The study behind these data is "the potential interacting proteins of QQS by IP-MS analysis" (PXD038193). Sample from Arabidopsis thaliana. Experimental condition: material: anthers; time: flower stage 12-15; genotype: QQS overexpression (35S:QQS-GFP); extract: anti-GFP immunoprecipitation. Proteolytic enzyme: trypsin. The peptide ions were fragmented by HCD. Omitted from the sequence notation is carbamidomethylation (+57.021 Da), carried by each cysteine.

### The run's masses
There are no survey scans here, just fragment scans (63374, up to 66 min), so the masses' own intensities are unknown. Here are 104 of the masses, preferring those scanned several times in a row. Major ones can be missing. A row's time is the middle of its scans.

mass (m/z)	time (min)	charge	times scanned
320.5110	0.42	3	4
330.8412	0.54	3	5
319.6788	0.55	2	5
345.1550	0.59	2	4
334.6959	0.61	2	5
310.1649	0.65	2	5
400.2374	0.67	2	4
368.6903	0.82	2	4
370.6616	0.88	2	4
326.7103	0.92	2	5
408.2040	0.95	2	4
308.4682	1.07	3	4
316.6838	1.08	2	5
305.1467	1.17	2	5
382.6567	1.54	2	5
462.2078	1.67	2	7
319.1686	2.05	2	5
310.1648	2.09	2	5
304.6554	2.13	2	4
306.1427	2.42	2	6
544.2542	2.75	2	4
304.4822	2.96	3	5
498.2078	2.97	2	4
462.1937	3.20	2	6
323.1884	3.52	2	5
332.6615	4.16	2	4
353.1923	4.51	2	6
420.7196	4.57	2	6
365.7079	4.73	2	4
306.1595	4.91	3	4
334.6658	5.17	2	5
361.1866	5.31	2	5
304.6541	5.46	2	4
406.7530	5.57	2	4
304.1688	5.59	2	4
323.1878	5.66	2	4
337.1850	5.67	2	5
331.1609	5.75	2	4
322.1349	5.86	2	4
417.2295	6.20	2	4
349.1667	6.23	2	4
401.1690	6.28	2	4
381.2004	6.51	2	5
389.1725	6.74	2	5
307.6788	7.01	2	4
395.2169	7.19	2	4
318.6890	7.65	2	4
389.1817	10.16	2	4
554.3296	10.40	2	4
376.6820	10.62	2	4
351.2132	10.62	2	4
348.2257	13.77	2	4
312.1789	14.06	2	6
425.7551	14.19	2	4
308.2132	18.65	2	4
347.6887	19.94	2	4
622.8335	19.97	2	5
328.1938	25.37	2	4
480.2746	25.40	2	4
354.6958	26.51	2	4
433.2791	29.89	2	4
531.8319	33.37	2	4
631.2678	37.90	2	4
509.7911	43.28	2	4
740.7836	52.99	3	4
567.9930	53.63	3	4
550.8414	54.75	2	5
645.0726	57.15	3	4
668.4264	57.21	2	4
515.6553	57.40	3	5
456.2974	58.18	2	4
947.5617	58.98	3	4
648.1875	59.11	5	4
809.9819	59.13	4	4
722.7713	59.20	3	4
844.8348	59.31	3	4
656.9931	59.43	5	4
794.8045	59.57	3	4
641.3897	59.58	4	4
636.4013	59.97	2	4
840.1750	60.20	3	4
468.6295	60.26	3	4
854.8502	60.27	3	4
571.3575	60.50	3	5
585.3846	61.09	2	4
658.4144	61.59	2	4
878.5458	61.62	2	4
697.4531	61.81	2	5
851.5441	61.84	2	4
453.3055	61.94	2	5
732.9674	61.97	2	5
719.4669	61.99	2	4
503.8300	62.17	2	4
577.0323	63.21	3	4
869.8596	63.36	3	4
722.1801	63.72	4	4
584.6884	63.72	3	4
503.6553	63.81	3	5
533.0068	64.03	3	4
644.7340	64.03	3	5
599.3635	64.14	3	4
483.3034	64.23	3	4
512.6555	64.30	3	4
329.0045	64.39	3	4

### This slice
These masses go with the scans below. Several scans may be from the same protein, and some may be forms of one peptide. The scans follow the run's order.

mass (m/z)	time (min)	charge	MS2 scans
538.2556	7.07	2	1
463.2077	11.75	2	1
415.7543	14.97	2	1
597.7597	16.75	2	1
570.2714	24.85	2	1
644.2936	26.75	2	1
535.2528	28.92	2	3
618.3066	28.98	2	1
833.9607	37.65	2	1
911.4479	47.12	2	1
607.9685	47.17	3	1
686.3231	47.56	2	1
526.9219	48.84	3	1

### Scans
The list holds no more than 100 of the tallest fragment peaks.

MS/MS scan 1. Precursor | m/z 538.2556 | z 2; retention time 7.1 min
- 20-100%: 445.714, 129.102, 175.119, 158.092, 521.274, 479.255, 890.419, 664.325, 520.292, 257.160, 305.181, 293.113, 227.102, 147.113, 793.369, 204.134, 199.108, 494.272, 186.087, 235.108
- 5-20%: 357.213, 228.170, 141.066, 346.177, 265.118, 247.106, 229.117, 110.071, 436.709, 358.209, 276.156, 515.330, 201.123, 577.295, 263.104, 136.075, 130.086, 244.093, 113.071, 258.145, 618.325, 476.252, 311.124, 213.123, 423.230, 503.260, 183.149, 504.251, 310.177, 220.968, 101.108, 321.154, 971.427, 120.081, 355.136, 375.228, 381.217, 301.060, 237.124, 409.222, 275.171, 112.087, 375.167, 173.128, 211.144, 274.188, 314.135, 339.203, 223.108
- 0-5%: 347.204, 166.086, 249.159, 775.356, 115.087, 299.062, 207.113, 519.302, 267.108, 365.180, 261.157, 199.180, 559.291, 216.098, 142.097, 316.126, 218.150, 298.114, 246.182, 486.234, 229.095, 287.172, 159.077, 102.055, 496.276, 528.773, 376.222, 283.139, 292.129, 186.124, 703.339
Rank 1: NAPESTEATR
ID confidence: near certain, 99%
Other possibilities: none
From: Heat shock protein 90-5, chloroplastic (HSP90-5, Q9SIF2)
Ions assigned: E immonium = 102.055, R-NH3 immonium = 112.087, a2 = 158.092, y1 = 175.119, b2 = 186.087, b3 = 283.139, int PES = 314.135, y3 = 347.204, y8-H2O^2 = 436.709, y8^2 = 445.714, y5 = 577.295, y6 = 664.325, y7-H2O = 775.356, y7 = 793.369, y8 = 890.419

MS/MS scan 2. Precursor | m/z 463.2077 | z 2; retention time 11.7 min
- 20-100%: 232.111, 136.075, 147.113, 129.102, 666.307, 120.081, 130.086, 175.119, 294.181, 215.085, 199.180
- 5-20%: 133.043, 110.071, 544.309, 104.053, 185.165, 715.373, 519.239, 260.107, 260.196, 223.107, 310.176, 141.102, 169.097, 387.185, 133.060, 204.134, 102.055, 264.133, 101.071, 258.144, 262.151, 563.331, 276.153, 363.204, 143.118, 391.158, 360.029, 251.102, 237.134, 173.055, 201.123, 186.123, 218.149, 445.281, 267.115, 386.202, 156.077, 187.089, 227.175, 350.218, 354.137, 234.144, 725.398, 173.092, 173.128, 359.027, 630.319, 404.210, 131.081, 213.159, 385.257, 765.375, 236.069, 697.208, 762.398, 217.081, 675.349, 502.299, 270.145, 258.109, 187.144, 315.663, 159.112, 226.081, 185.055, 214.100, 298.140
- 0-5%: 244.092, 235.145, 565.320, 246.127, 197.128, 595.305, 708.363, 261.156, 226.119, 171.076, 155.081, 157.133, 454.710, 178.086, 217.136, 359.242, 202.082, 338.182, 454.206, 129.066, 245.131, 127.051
Rank 1: CVFDQEK
ID confidence: near certain, 99%
Other possibilities: none
From: Large ribosomal subunit protein eL38z/eL38y (RPL38A, O22860)
Ions assigned: Q immonium = 101.071, E immonium = 102.055, F immonium = 120.081, y1-H2O = 129.102, y1-NH3 = 130.086, a1 = 133.043, y1 = 147.113, a2 = 232.111, y2-H2O = 258.144, b2 = 260.107, y2 = 276.153, y3-H2O = 386.202, y3-NH3 = 387.185, int FDQ = 391.158, y3 = 404.210, p-H2O^2 = 454.206, p-H2O^2 M+1 = 454.710, y4 = 519.239, y5 = 666.307, y6 = 765.375

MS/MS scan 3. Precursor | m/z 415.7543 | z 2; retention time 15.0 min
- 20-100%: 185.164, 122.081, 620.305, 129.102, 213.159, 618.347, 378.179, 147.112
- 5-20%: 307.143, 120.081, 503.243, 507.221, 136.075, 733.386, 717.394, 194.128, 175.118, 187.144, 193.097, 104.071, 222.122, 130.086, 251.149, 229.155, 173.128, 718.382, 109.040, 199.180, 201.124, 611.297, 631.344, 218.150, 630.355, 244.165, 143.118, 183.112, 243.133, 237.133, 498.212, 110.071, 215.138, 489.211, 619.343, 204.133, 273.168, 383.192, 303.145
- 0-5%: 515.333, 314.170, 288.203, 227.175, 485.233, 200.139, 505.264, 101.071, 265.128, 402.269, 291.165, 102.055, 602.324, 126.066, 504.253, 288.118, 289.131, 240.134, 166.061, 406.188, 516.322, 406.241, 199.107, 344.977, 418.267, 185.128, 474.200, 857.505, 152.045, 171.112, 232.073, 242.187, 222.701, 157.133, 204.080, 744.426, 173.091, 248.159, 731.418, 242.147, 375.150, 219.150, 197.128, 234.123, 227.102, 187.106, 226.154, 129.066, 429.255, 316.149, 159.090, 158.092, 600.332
Rank 1: VLVLDSGK
ID confidence: very likely, 90%
Other possibilities: none
From: ABC transporter C family member 1 (ABCC1, Q9C8G9)
Ions assigned: y1-H2O = 129.102, y1-NH3 = 130.086, y1 = 147.112, a2 = 185.164, y2-NH3 = 187.106, y2 = 204.133, b2 = 213.159, y3 = 291.165, int LDS = 316.149, y4 = 406.188, y6-H2O = 600.332, y6 = 618.347

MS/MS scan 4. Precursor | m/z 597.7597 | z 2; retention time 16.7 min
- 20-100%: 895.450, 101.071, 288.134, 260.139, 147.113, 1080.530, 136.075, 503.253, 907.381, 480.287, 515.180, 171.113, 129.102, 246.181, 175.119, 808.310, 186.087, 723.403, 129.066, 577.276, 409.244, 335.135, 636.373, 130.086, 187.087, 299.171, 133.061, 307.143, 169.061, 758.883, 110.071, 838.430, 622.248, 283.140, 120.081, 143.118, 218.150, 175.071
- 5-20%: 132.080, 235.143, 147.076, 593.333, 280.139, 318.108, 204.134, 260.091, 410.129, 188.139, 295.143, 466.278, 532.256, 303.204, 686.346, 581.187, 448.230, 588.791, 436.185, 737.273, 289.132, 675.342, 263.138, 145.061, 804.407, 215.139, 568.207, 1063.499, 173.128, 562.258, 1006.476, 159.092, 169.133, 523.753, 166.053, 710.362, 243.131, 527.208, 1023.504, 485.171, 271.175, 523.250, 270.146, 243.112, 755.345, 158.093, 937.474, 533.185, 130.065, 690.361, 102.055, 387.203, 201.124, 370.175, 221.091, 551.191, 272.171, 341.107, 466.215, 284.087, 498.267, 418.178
Rank 1: TWVADADECK
ID confidence: near certain, 99%
Other possibilities: none
From: Protein STABILIZED1 (STA1, Q9ZT71)
Ions assigned: E immonium = 102.055, y1-H2O = 129.102, y1-NH3 = 130.086, y1 = 147.113, W immonium = 159.092, a2 = 260.139, b2 = 288.134, y2-H2O = 289.132, y2 = 307.143, b3 = 387.203, y3-H2O = 418.178, y3 = 436.185, y5 = 622.248, y6 = 737.273, y7 = 808.310, y8 = 907.381
Another precursor seems to contribute: SGDENIELCR (2+), giving b2 = 145.061, y1 = 175.119, y3 = 448.230, y4 = 577.276, y5 = 690.361, y6 = 804.407

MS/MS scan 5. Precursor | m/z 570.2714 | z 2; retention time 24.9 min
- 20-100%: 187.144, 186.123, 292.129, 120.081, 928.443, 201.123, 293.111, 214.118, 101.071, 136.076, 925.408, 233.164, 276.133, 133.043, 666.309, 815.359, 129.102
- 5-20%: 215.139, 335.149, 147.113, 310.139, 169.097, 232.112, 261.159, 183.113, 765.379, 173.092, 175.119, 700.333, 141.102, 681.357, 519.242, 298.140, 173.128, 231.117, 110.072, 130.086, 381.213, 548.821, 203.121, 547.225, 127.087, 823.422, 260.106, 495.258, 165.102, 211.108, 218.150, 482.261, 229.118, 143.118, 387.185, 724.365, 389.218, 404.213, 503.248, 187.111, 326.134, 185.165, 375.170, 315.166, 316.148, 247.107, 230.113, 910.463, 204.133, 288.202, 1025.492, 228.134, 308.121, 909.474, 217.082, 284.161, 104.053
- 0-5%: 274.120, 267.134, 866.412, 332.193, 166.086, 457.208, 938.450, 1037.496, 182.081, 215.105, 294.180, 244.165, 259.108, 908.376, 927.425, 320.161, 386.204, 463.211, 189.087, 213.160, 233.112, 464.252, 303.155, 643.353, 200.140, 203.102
Compared with scan 2, the neutral mass is about 214.13 Da heavier. The peaks in common include scan 2's y1, y3, y4, y5 and y6.
Rank 1: TLCVFDQEK
ID confidence: very likely, 90%
Other possibilities: none
From: Large ribosomal subunit protein eL38z/eL38y (RPL38A, O22860)
Ions assigned: Q immonium = 101.071, F immonium = 120.081, y1-H2O = 129.102, y1-NH3 = 130.086, C(cam) immonium = 133.043, y1 = 147.113, a2 = 187.144, b2 = 215.139, b3 = 375.170, y3-H2O = 386.204, y3-NH3 = 387.185, y3 = 404.213, y7^2 = 463.211, y4 = 519.242, y5 = 666.309, y6 = 765.379, y7-NH3 = 908.376, y7 = 925.408

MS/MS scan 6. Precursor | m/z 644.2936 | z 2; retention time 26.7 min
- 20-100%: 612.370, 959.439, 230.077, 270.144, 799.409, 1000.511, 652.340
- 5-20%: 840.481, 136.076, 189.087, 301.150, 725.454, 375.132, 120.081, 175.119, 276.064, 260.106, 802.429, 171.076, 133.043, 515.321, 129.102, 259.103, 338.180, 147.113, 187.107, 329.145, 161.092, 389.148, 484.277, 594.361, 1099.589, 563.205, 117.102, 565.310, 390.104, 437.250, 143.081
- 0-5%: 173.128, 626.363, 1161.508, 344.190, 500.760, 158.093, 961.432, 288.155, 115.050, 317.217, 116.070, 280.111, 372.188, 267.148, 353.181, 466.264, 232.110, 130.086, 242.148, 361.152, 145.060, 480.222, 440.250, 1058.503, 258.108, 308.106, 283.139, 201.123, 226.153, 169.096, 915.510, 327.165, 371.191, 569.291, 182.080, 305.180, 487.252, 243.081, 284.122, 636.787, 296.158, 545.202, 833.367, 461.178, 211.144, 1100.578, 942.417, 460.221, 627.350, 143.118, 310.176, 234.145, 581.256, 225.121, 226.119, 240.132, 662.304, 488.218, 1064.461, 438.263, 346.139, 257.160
Rank 1: GGDVCFSQVYR
ID confidence: near certain, 99%
Other possibilities: none
From: Serine/arginine-rich-splicing factor SR34 (SR34, O22315)
Ions assigned: b2 = 115.050, F immonium = 120.081, C(cam) immonium = 133.043, Y immonium = 136.076, y1-NH3 = 158.093, y1 = 175.119, b3 = 230.077, a4 = 301.150, b4 = 329.145, y2 = 338.180, int DVC = 375.132, y3 = 437.250, y7^2 = 480.222, y4 = 565.310, y5 = 652.340, y6 = 799.409, y7-NH3 = 942.417, y7 = 959.439, y8 = 1058.503
Another precursor seems to contribute: STVCDIPPTGLK (2+), giving y1 = 147.113, b2 = 189.087, b3 = 288.155, y3 = 317.217, y5 = 515.321, y6 = 612.370, y7 = 725.454, y8 = 840.481, y9 = 1000.511

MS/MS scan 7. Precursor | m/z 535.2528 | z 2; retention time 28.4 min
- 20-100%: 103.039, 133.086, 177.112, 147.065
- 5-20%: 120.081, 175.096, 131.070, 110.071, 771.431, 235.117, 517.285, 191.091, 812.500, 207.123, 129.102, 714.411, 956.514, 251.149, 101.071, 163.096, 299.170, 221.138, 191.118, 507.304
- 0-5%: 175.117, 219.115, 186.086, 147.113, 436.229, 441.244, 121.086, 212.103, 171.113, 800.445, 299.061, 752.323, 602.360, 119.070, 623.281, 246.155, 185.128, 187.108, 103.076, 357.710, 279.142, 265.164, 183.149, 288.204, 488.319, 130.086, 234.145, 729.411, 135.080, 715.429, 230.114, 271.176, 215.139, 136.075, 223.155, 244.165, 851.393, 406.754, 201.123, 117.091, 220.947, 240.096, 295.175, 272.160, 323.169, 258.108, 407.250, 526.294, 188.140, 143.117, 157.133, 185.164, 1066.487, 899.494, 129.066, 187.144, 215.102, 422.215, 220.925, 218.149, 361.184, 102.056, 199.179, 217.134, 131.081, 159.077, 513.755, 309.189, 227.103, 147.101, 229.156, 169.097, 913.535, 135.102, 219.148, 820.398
Rank 1: AFVEFDDAR
ID confidence: likely, 65%
Other possibilities: none
From: Serine/arginine-rich-splicing factor SR34 (SR34, O22315), if the peptide is right
Ions assigned: E immonium = 102.056, F immonium = 120.081, F immonium M+1 = 121.086, y1 = 175.117, a2 = 191.118, b2 = 219.115, y2 = 246.155, y3 = 361.184, y5 = 623.281, y6 = 752.323, y7 = 851.393

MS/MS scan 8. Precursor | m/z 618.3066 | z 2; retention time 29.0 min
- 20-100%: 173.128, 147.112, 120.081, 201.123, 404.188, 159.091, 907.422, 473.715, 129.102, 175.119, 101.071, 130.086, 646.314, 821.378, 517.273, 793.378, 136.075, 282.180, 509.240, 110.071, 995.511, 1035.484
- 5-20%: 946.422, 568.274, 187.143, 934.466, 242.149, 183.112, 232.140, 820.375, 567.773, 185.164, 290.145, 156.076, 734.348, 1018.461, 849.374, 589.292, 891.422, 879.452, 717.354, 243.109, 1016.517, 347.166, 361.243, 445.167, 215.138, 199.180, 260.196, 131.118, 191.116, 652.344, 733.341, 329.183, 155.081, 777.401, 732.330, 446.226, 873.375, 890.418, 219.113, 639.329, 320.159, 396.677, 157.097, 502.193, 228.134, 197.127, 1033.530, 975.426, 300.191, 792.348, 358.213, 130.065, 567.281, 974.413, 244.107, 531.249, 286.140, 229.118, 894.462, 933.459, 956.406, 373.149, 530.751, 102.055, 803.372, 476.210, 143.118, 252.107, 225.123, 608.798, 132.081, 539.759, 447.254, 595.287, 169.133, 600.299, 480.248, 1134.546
Rank 1: SLQNFEIGGDR
ID confidence: near certain, 99%
Other possibilities: none
From: Fumarate hydratase 2 (FUM2, Q9FI53)
Ions assigned: Q immonium = 101.071, E immonium = 102.055, F immonium = 120.081, a2 = 173.128, y1 = 175.119, b2-H2O = 183.112, b2 = 201.123, int IGG = 228.134, y2 = 290.145, b3 = 329.183, y3 = 347.166, y4 = 404.188, y9-H2O^2 = 509.240, y5 = 517.273, y6 = 646.314, y7 = 793.378, y8 = 907.422, y9-NH3 = 1018.461, y9 = 1035.484
Another precursor seems to contribute: VTVISGLTGDDR (2+), giving b3 = 300.191, y7 = 733.341, y8 = 820.375, y9 = 933.459

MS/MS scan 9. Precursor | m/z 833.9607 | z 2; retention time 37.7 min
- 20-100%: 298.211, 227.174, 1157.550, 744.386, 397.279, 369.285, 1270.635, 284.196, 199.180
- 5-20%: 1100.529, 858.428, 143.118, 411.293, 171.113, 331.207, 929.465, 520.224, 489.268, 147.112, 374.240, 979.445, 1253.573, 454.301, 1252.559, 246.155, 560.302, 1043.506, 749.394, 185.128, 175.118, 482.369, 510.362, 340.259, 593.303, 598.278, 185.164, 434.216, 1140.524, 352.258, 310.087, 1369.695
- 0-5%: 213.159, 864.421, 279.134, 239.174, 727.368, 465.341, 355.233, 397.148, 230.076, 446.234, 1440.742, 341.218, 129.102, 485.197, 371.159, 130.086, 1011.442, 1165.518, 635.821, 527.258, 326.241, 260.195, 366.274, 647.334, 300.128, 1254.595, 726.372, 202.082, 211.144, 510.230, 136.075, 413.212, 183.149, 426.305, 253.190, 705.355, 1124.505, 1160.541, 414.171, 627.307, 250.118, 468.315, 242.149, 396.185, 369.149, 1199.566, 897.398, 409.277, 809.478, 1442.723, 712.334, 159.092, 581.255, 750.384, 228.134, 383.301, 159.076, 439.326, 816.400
Rank 1: LLAVLGGNANPSADNIK
ID confidence: near certain, 99%
Other possibilities: none
From: Large ribosomal subunit protein P2w (RPP2D, Q9LXM8)
Ions assigned: y1-H2O = 129.102, y1-NH3 = 130.086, int AV-CO = 143.118, y1 = 147.112, int SA = 159.076, int AV = 171.113, int LA = 185.128, int VL-CO = 185.164, a2 = 199.180, int DN-CO = 202.082, int VL = 213.159, b2 = 227.174, int NI = 228.134, int DN = 230.076, y2 = 260.195, int LAV = 284.196, b3 = 298.211, int NAN = 300.128, int AVLG = 341.218, a4 = 369.285, y3 = 374.240, b4 = 397.279, a5 = 482.369, int PSADN = 485.197, y4 = 489.268, b5 = 510.362, y5 = 560.302, int PSADNI = 598.278, y13-NH3^2 = 627.307, y13^2 = 635.821, y6 = 647.334, y7-H2O = 726.372, y7 = 744.386, b9 = 809.478, y8 = 858.428, y9 = 929.465, y10 = 1043.506, y11 = 1100.529, y12-NH3 = 1140.524, y12 = 1157.550, y13 = 1270.635, y14 = 1369.695, y15 = 1440.742

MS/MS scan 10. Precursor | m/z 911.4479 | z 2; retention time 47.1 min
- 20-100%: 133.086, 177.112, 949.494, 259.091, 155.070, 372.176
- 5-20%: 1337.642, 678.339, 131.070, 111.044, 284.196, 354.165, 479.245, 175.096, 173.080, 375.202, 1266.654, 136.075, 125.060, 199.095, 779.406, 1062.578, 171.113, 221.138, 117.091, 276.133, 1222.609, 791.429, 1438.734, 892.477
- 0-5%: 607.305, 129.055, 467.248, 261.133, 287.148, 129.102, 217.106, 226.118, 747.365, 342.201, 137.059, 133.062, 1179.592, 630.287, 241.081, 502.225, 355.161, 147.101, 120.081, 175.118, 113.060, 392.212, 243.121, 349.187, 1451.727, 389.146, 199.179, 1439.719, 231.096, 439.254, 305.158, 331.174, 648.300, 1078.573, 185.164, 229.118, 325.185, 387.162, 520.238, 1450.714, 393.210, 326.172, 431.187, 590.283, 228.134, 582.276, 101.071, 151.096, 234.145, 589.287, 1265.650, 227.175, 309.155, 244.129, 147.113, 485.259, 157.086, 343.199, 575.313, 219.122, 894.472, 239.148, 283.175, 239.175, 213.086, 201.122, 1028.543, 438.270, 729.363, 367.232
Rank 1: EELIDCLGTIAQSGTSK
ID confidence: near certain, 99%
Other possibilities: none
From: Heat shock protein 90-5, chloroplastic (HSP90-5, Q9SIF2)
Ions assigned: Q immonium = 101.071, y1-H2O = 129.102, y1 = 147.113, a2 = 231.096, y2 = 234.145, b2-H2O = 241.081, b2 = 259.091, int LID = 342.201, int GTIA = 343.199, b3-H2O = 354.165, b3 = 372.176, int IDC = 389.146, y4 = 392.212, b4-H2O = 467.248, y5 = 479.245, b4 = 485.259, b5-H2O = 582.276, y6-H2O = 589.287, y6-NH3 = 590.283, y6 = 607.305, y7 = 678.339, y8 = 791.429, y9 = 892.477, y10 = 949.494, y11 = 1062.578, y12 = 1222.609, y13 = 1337.642, y14 = 1450.714, y14 M+1 = 1451.727
Another precursor seems to contribute: VAIVTASTQGIGFGITER (2+), giving b2 = 171.113, y1 = 175.118, b3 = 284.196, y5 = 575.313, y7 = 779.406, y12 = 1265.650

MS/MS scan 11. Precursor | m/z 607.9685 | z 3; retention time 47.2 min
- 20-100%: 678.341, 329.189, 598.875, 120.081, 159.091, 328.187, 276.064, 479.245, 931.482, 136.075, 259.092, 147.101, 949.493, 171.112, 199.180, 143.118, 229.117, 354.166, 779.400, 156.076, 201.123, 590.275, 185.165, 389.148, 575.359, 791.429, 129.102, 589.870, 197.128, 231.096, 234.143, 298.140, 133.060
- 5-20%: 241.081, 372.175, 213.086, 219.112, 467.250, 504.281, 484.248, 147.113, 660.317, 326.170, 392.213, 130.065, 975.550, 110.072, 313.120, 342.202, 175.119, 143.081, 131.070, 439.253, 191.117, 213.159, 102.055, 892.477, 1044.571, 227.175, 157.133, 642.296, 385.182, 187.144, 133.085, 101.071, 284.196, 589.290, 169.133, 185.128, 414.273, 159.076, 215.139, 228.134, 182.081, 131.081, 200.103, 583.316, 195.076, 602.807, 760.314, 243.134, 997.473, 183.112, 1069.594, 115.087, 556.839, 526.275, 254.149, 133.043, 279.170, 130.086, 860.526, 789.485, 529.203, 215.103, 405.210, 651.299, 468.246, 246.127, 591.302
The same neutral mass as scan 10, in a different charge state and at about the same time. Shared peaks include that scan's y1, y2, y4, y5, y7, y8, y9 and y10.
Rank 1: EELIDCLGTIAQSGTSK
ID confidence: near certain, 99%
Other possibilities: none
From: Heat shock protein 90-5, chloroplastic (HSP90-5, Q9SIF2)
Ions assigned: Q immonium = 101.071, a1 = 102.055, y1-H2O = 129.102, y1-NH3 = 130.086, C(cam) immonium = 133.043, y1 = 147.113, a2 = 231.096, y2 = 234.143, b2-H2O = 241.081, b2 = 259.092, int LID = 342.202, b3-H2O = 354.166, b3 = 372.175, int IDC = 389.148, y4 = 392.213, b4-H2O = 467.250, y5 = 479.245, y6-H2O = 589.290, y6-NH3 = 590.275, y12-H2O^2 = 602.807, y13-H2O^2 = 660.317, y7 = 678.341, b6 = 760.314, y8 = 791.429, y9 = 892.477, y10-H2O = 931.482, y10 = 949.493, y11-H2O = 1044.571

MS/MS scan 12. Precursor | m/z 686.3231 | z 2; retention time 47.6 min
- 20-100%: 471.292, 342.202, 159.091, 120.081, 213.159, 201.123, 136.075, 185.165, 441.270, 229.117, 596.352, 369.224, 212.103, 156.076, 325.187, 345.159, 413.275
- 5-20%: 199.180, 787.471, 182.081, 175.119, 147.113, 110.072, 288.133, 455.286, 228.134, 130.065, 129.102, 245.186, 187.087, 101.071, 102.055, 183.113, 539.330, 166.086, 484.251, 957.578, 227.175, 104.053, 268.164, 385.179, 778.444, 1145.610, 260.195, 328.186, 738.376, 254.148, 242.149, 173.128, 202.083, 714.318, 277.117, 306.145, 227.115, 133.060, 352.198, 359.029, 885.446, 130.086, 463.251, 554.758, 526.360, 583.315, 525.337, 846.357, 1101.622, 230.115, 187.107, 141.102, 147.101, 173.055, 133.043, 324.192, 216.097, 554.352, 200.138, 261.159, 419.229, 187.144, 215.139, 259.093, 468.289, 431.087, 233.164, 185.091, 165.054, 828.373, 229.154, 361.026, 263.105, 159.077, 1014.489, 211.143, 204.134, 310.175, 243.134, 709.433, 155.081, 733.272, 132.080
Rank 1: DLEEFFQSTAGK
ID confidence: near certain, 99%
Other possibilities: none
From: 5'-deoxynucleotidase (C24_LOCUS8611, A0A5S9X0Z0)
Ions assigned: Q immonium = 101.071, E immonium = 102.055, F immonium = 120.081, y1-H2O = 129.102, y1-NH3 = 130.086, y1 = 147.113, y2-NH3 = 187.107, a2 = 201.123, y2 = 204.134, b2 = 229.117, y5 = 463.251, y7 = 738.376, y8 = 885.446, y9 = 1014.489

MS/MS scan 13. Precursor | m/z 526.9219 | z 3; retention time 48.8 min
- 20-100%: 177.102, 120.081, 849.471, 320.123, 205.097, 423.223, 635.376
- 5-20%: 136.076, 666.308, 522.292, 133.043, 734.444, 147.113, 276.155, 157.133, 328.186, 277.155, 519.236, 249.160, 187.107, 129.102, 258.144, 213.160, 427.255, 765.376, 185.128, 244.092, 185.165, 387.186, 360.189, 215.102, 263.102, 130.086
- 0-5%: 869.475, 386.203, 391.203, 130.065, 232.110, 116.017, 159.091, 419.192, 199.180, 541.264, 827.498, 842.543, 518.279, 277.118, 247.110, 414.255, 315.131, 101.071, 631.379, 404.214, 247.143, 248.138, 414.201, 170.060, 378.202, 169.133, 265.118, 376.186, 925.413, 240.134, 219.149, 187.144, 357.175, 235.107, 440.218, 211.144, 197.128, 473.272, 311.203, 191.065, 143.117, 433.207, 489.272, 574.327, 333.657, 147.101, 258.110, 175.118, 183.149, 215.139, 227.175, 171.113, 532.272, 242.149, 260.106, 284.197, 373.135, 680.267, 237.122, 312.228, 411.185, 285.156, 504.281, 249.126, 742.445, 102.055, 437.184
Against scan 5, this peptide measures about 439.22 Da heavier. Recurring here: scan 5's y1, y3, y4, y5, y6 and y7.
Rank 1: YLYTLCVFDQEK
ID confidence: near certain, 99%
Other possibilities: none
From: Large ribosomal subunit protein eL38z/eL38y (RPL38A, O22860)
Ions assigned: Q immonium = 101.071, E immonium = 102.055, F immonium = 120.081, y1-H2O = 129.102, y1-NH3 = 130.086, C(cam) immonium = 133.043, Y immonium = 136.076, y1 = 147.113, a2 = 249.160, y2-H2O = 258.144, y2 = 276.155, b2 = 277.155, y5^2 = 333.657, int LYT-H2O = 360.189, int DQE = 373.135, int LYT = 378.202, y3-H2O = 386.203, y3-NH3 = 387.186, y3 = 404.214, b3 = 440.218, y4 = 519.236, b4 = 541.264, y5 = 666.308, y6 = 765.376, y7 = 925.413
Another precursor seems to contribute: GFDVLVFEK (2+), giving b2 = 205.097, b3 = 320.123, b4 = 419.192, y3 = 423.223, y4 = 522.292, b5 = 532.272, y5 = 635.376, y6 = 734.444, y7 = 849.471

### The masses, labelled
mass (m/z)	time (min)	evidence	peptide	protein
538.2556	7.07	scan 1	NAPESTEATR	HSP90-5
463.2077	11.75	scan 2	CVFDQEK	RPL38A
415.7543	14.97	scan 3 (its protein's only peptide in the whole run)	VLVLDSGK	ABCC1 (rests on one peptide)
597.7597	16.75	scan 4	TWVADADECK	STA1
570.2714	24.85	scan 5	TLCVFDQEK	RPL38A
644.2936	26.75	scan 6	GGDVCFSQVYR	SR34
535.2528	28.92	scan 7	AFVEFDDAR (uncertain)	SR34, if the peptide is right
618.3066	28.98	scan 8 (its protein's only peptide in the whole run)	SLQNFEIGGDR	FUM2 (rests on one peptide)
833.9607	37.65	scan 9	LLAVLGGNANPSADNIK	RPP2D
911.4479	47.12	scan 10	EELIDCLGTIAQSGTSK	HSP90-5
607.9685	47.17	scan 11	EELIDCLGTIAQSGTSK	HSP90-5
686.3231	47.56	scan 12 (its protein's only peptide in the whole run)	DLEEFFQSTAGK	5'-deoxynucleotidase (A0A5S9X0Z0) (rests on one peptide)
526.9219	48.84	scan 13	YLYTLCVFDQEK	RPL38A

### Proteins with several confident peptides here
- Scans 1, 10 and 11: 2 peptides of Heat shock protein 90-5, chloroplastic (HSP90-5, Q9SIF2). These scans cover residues 160-176 and 693-702 of its 780 residues.
- Scans 2, 5 and 13: 3 peptides of Large ribosomal subunit protein eL38z/eL38y (RPL38A, O22860). These scans cover residues 41-52 of its 69 residues.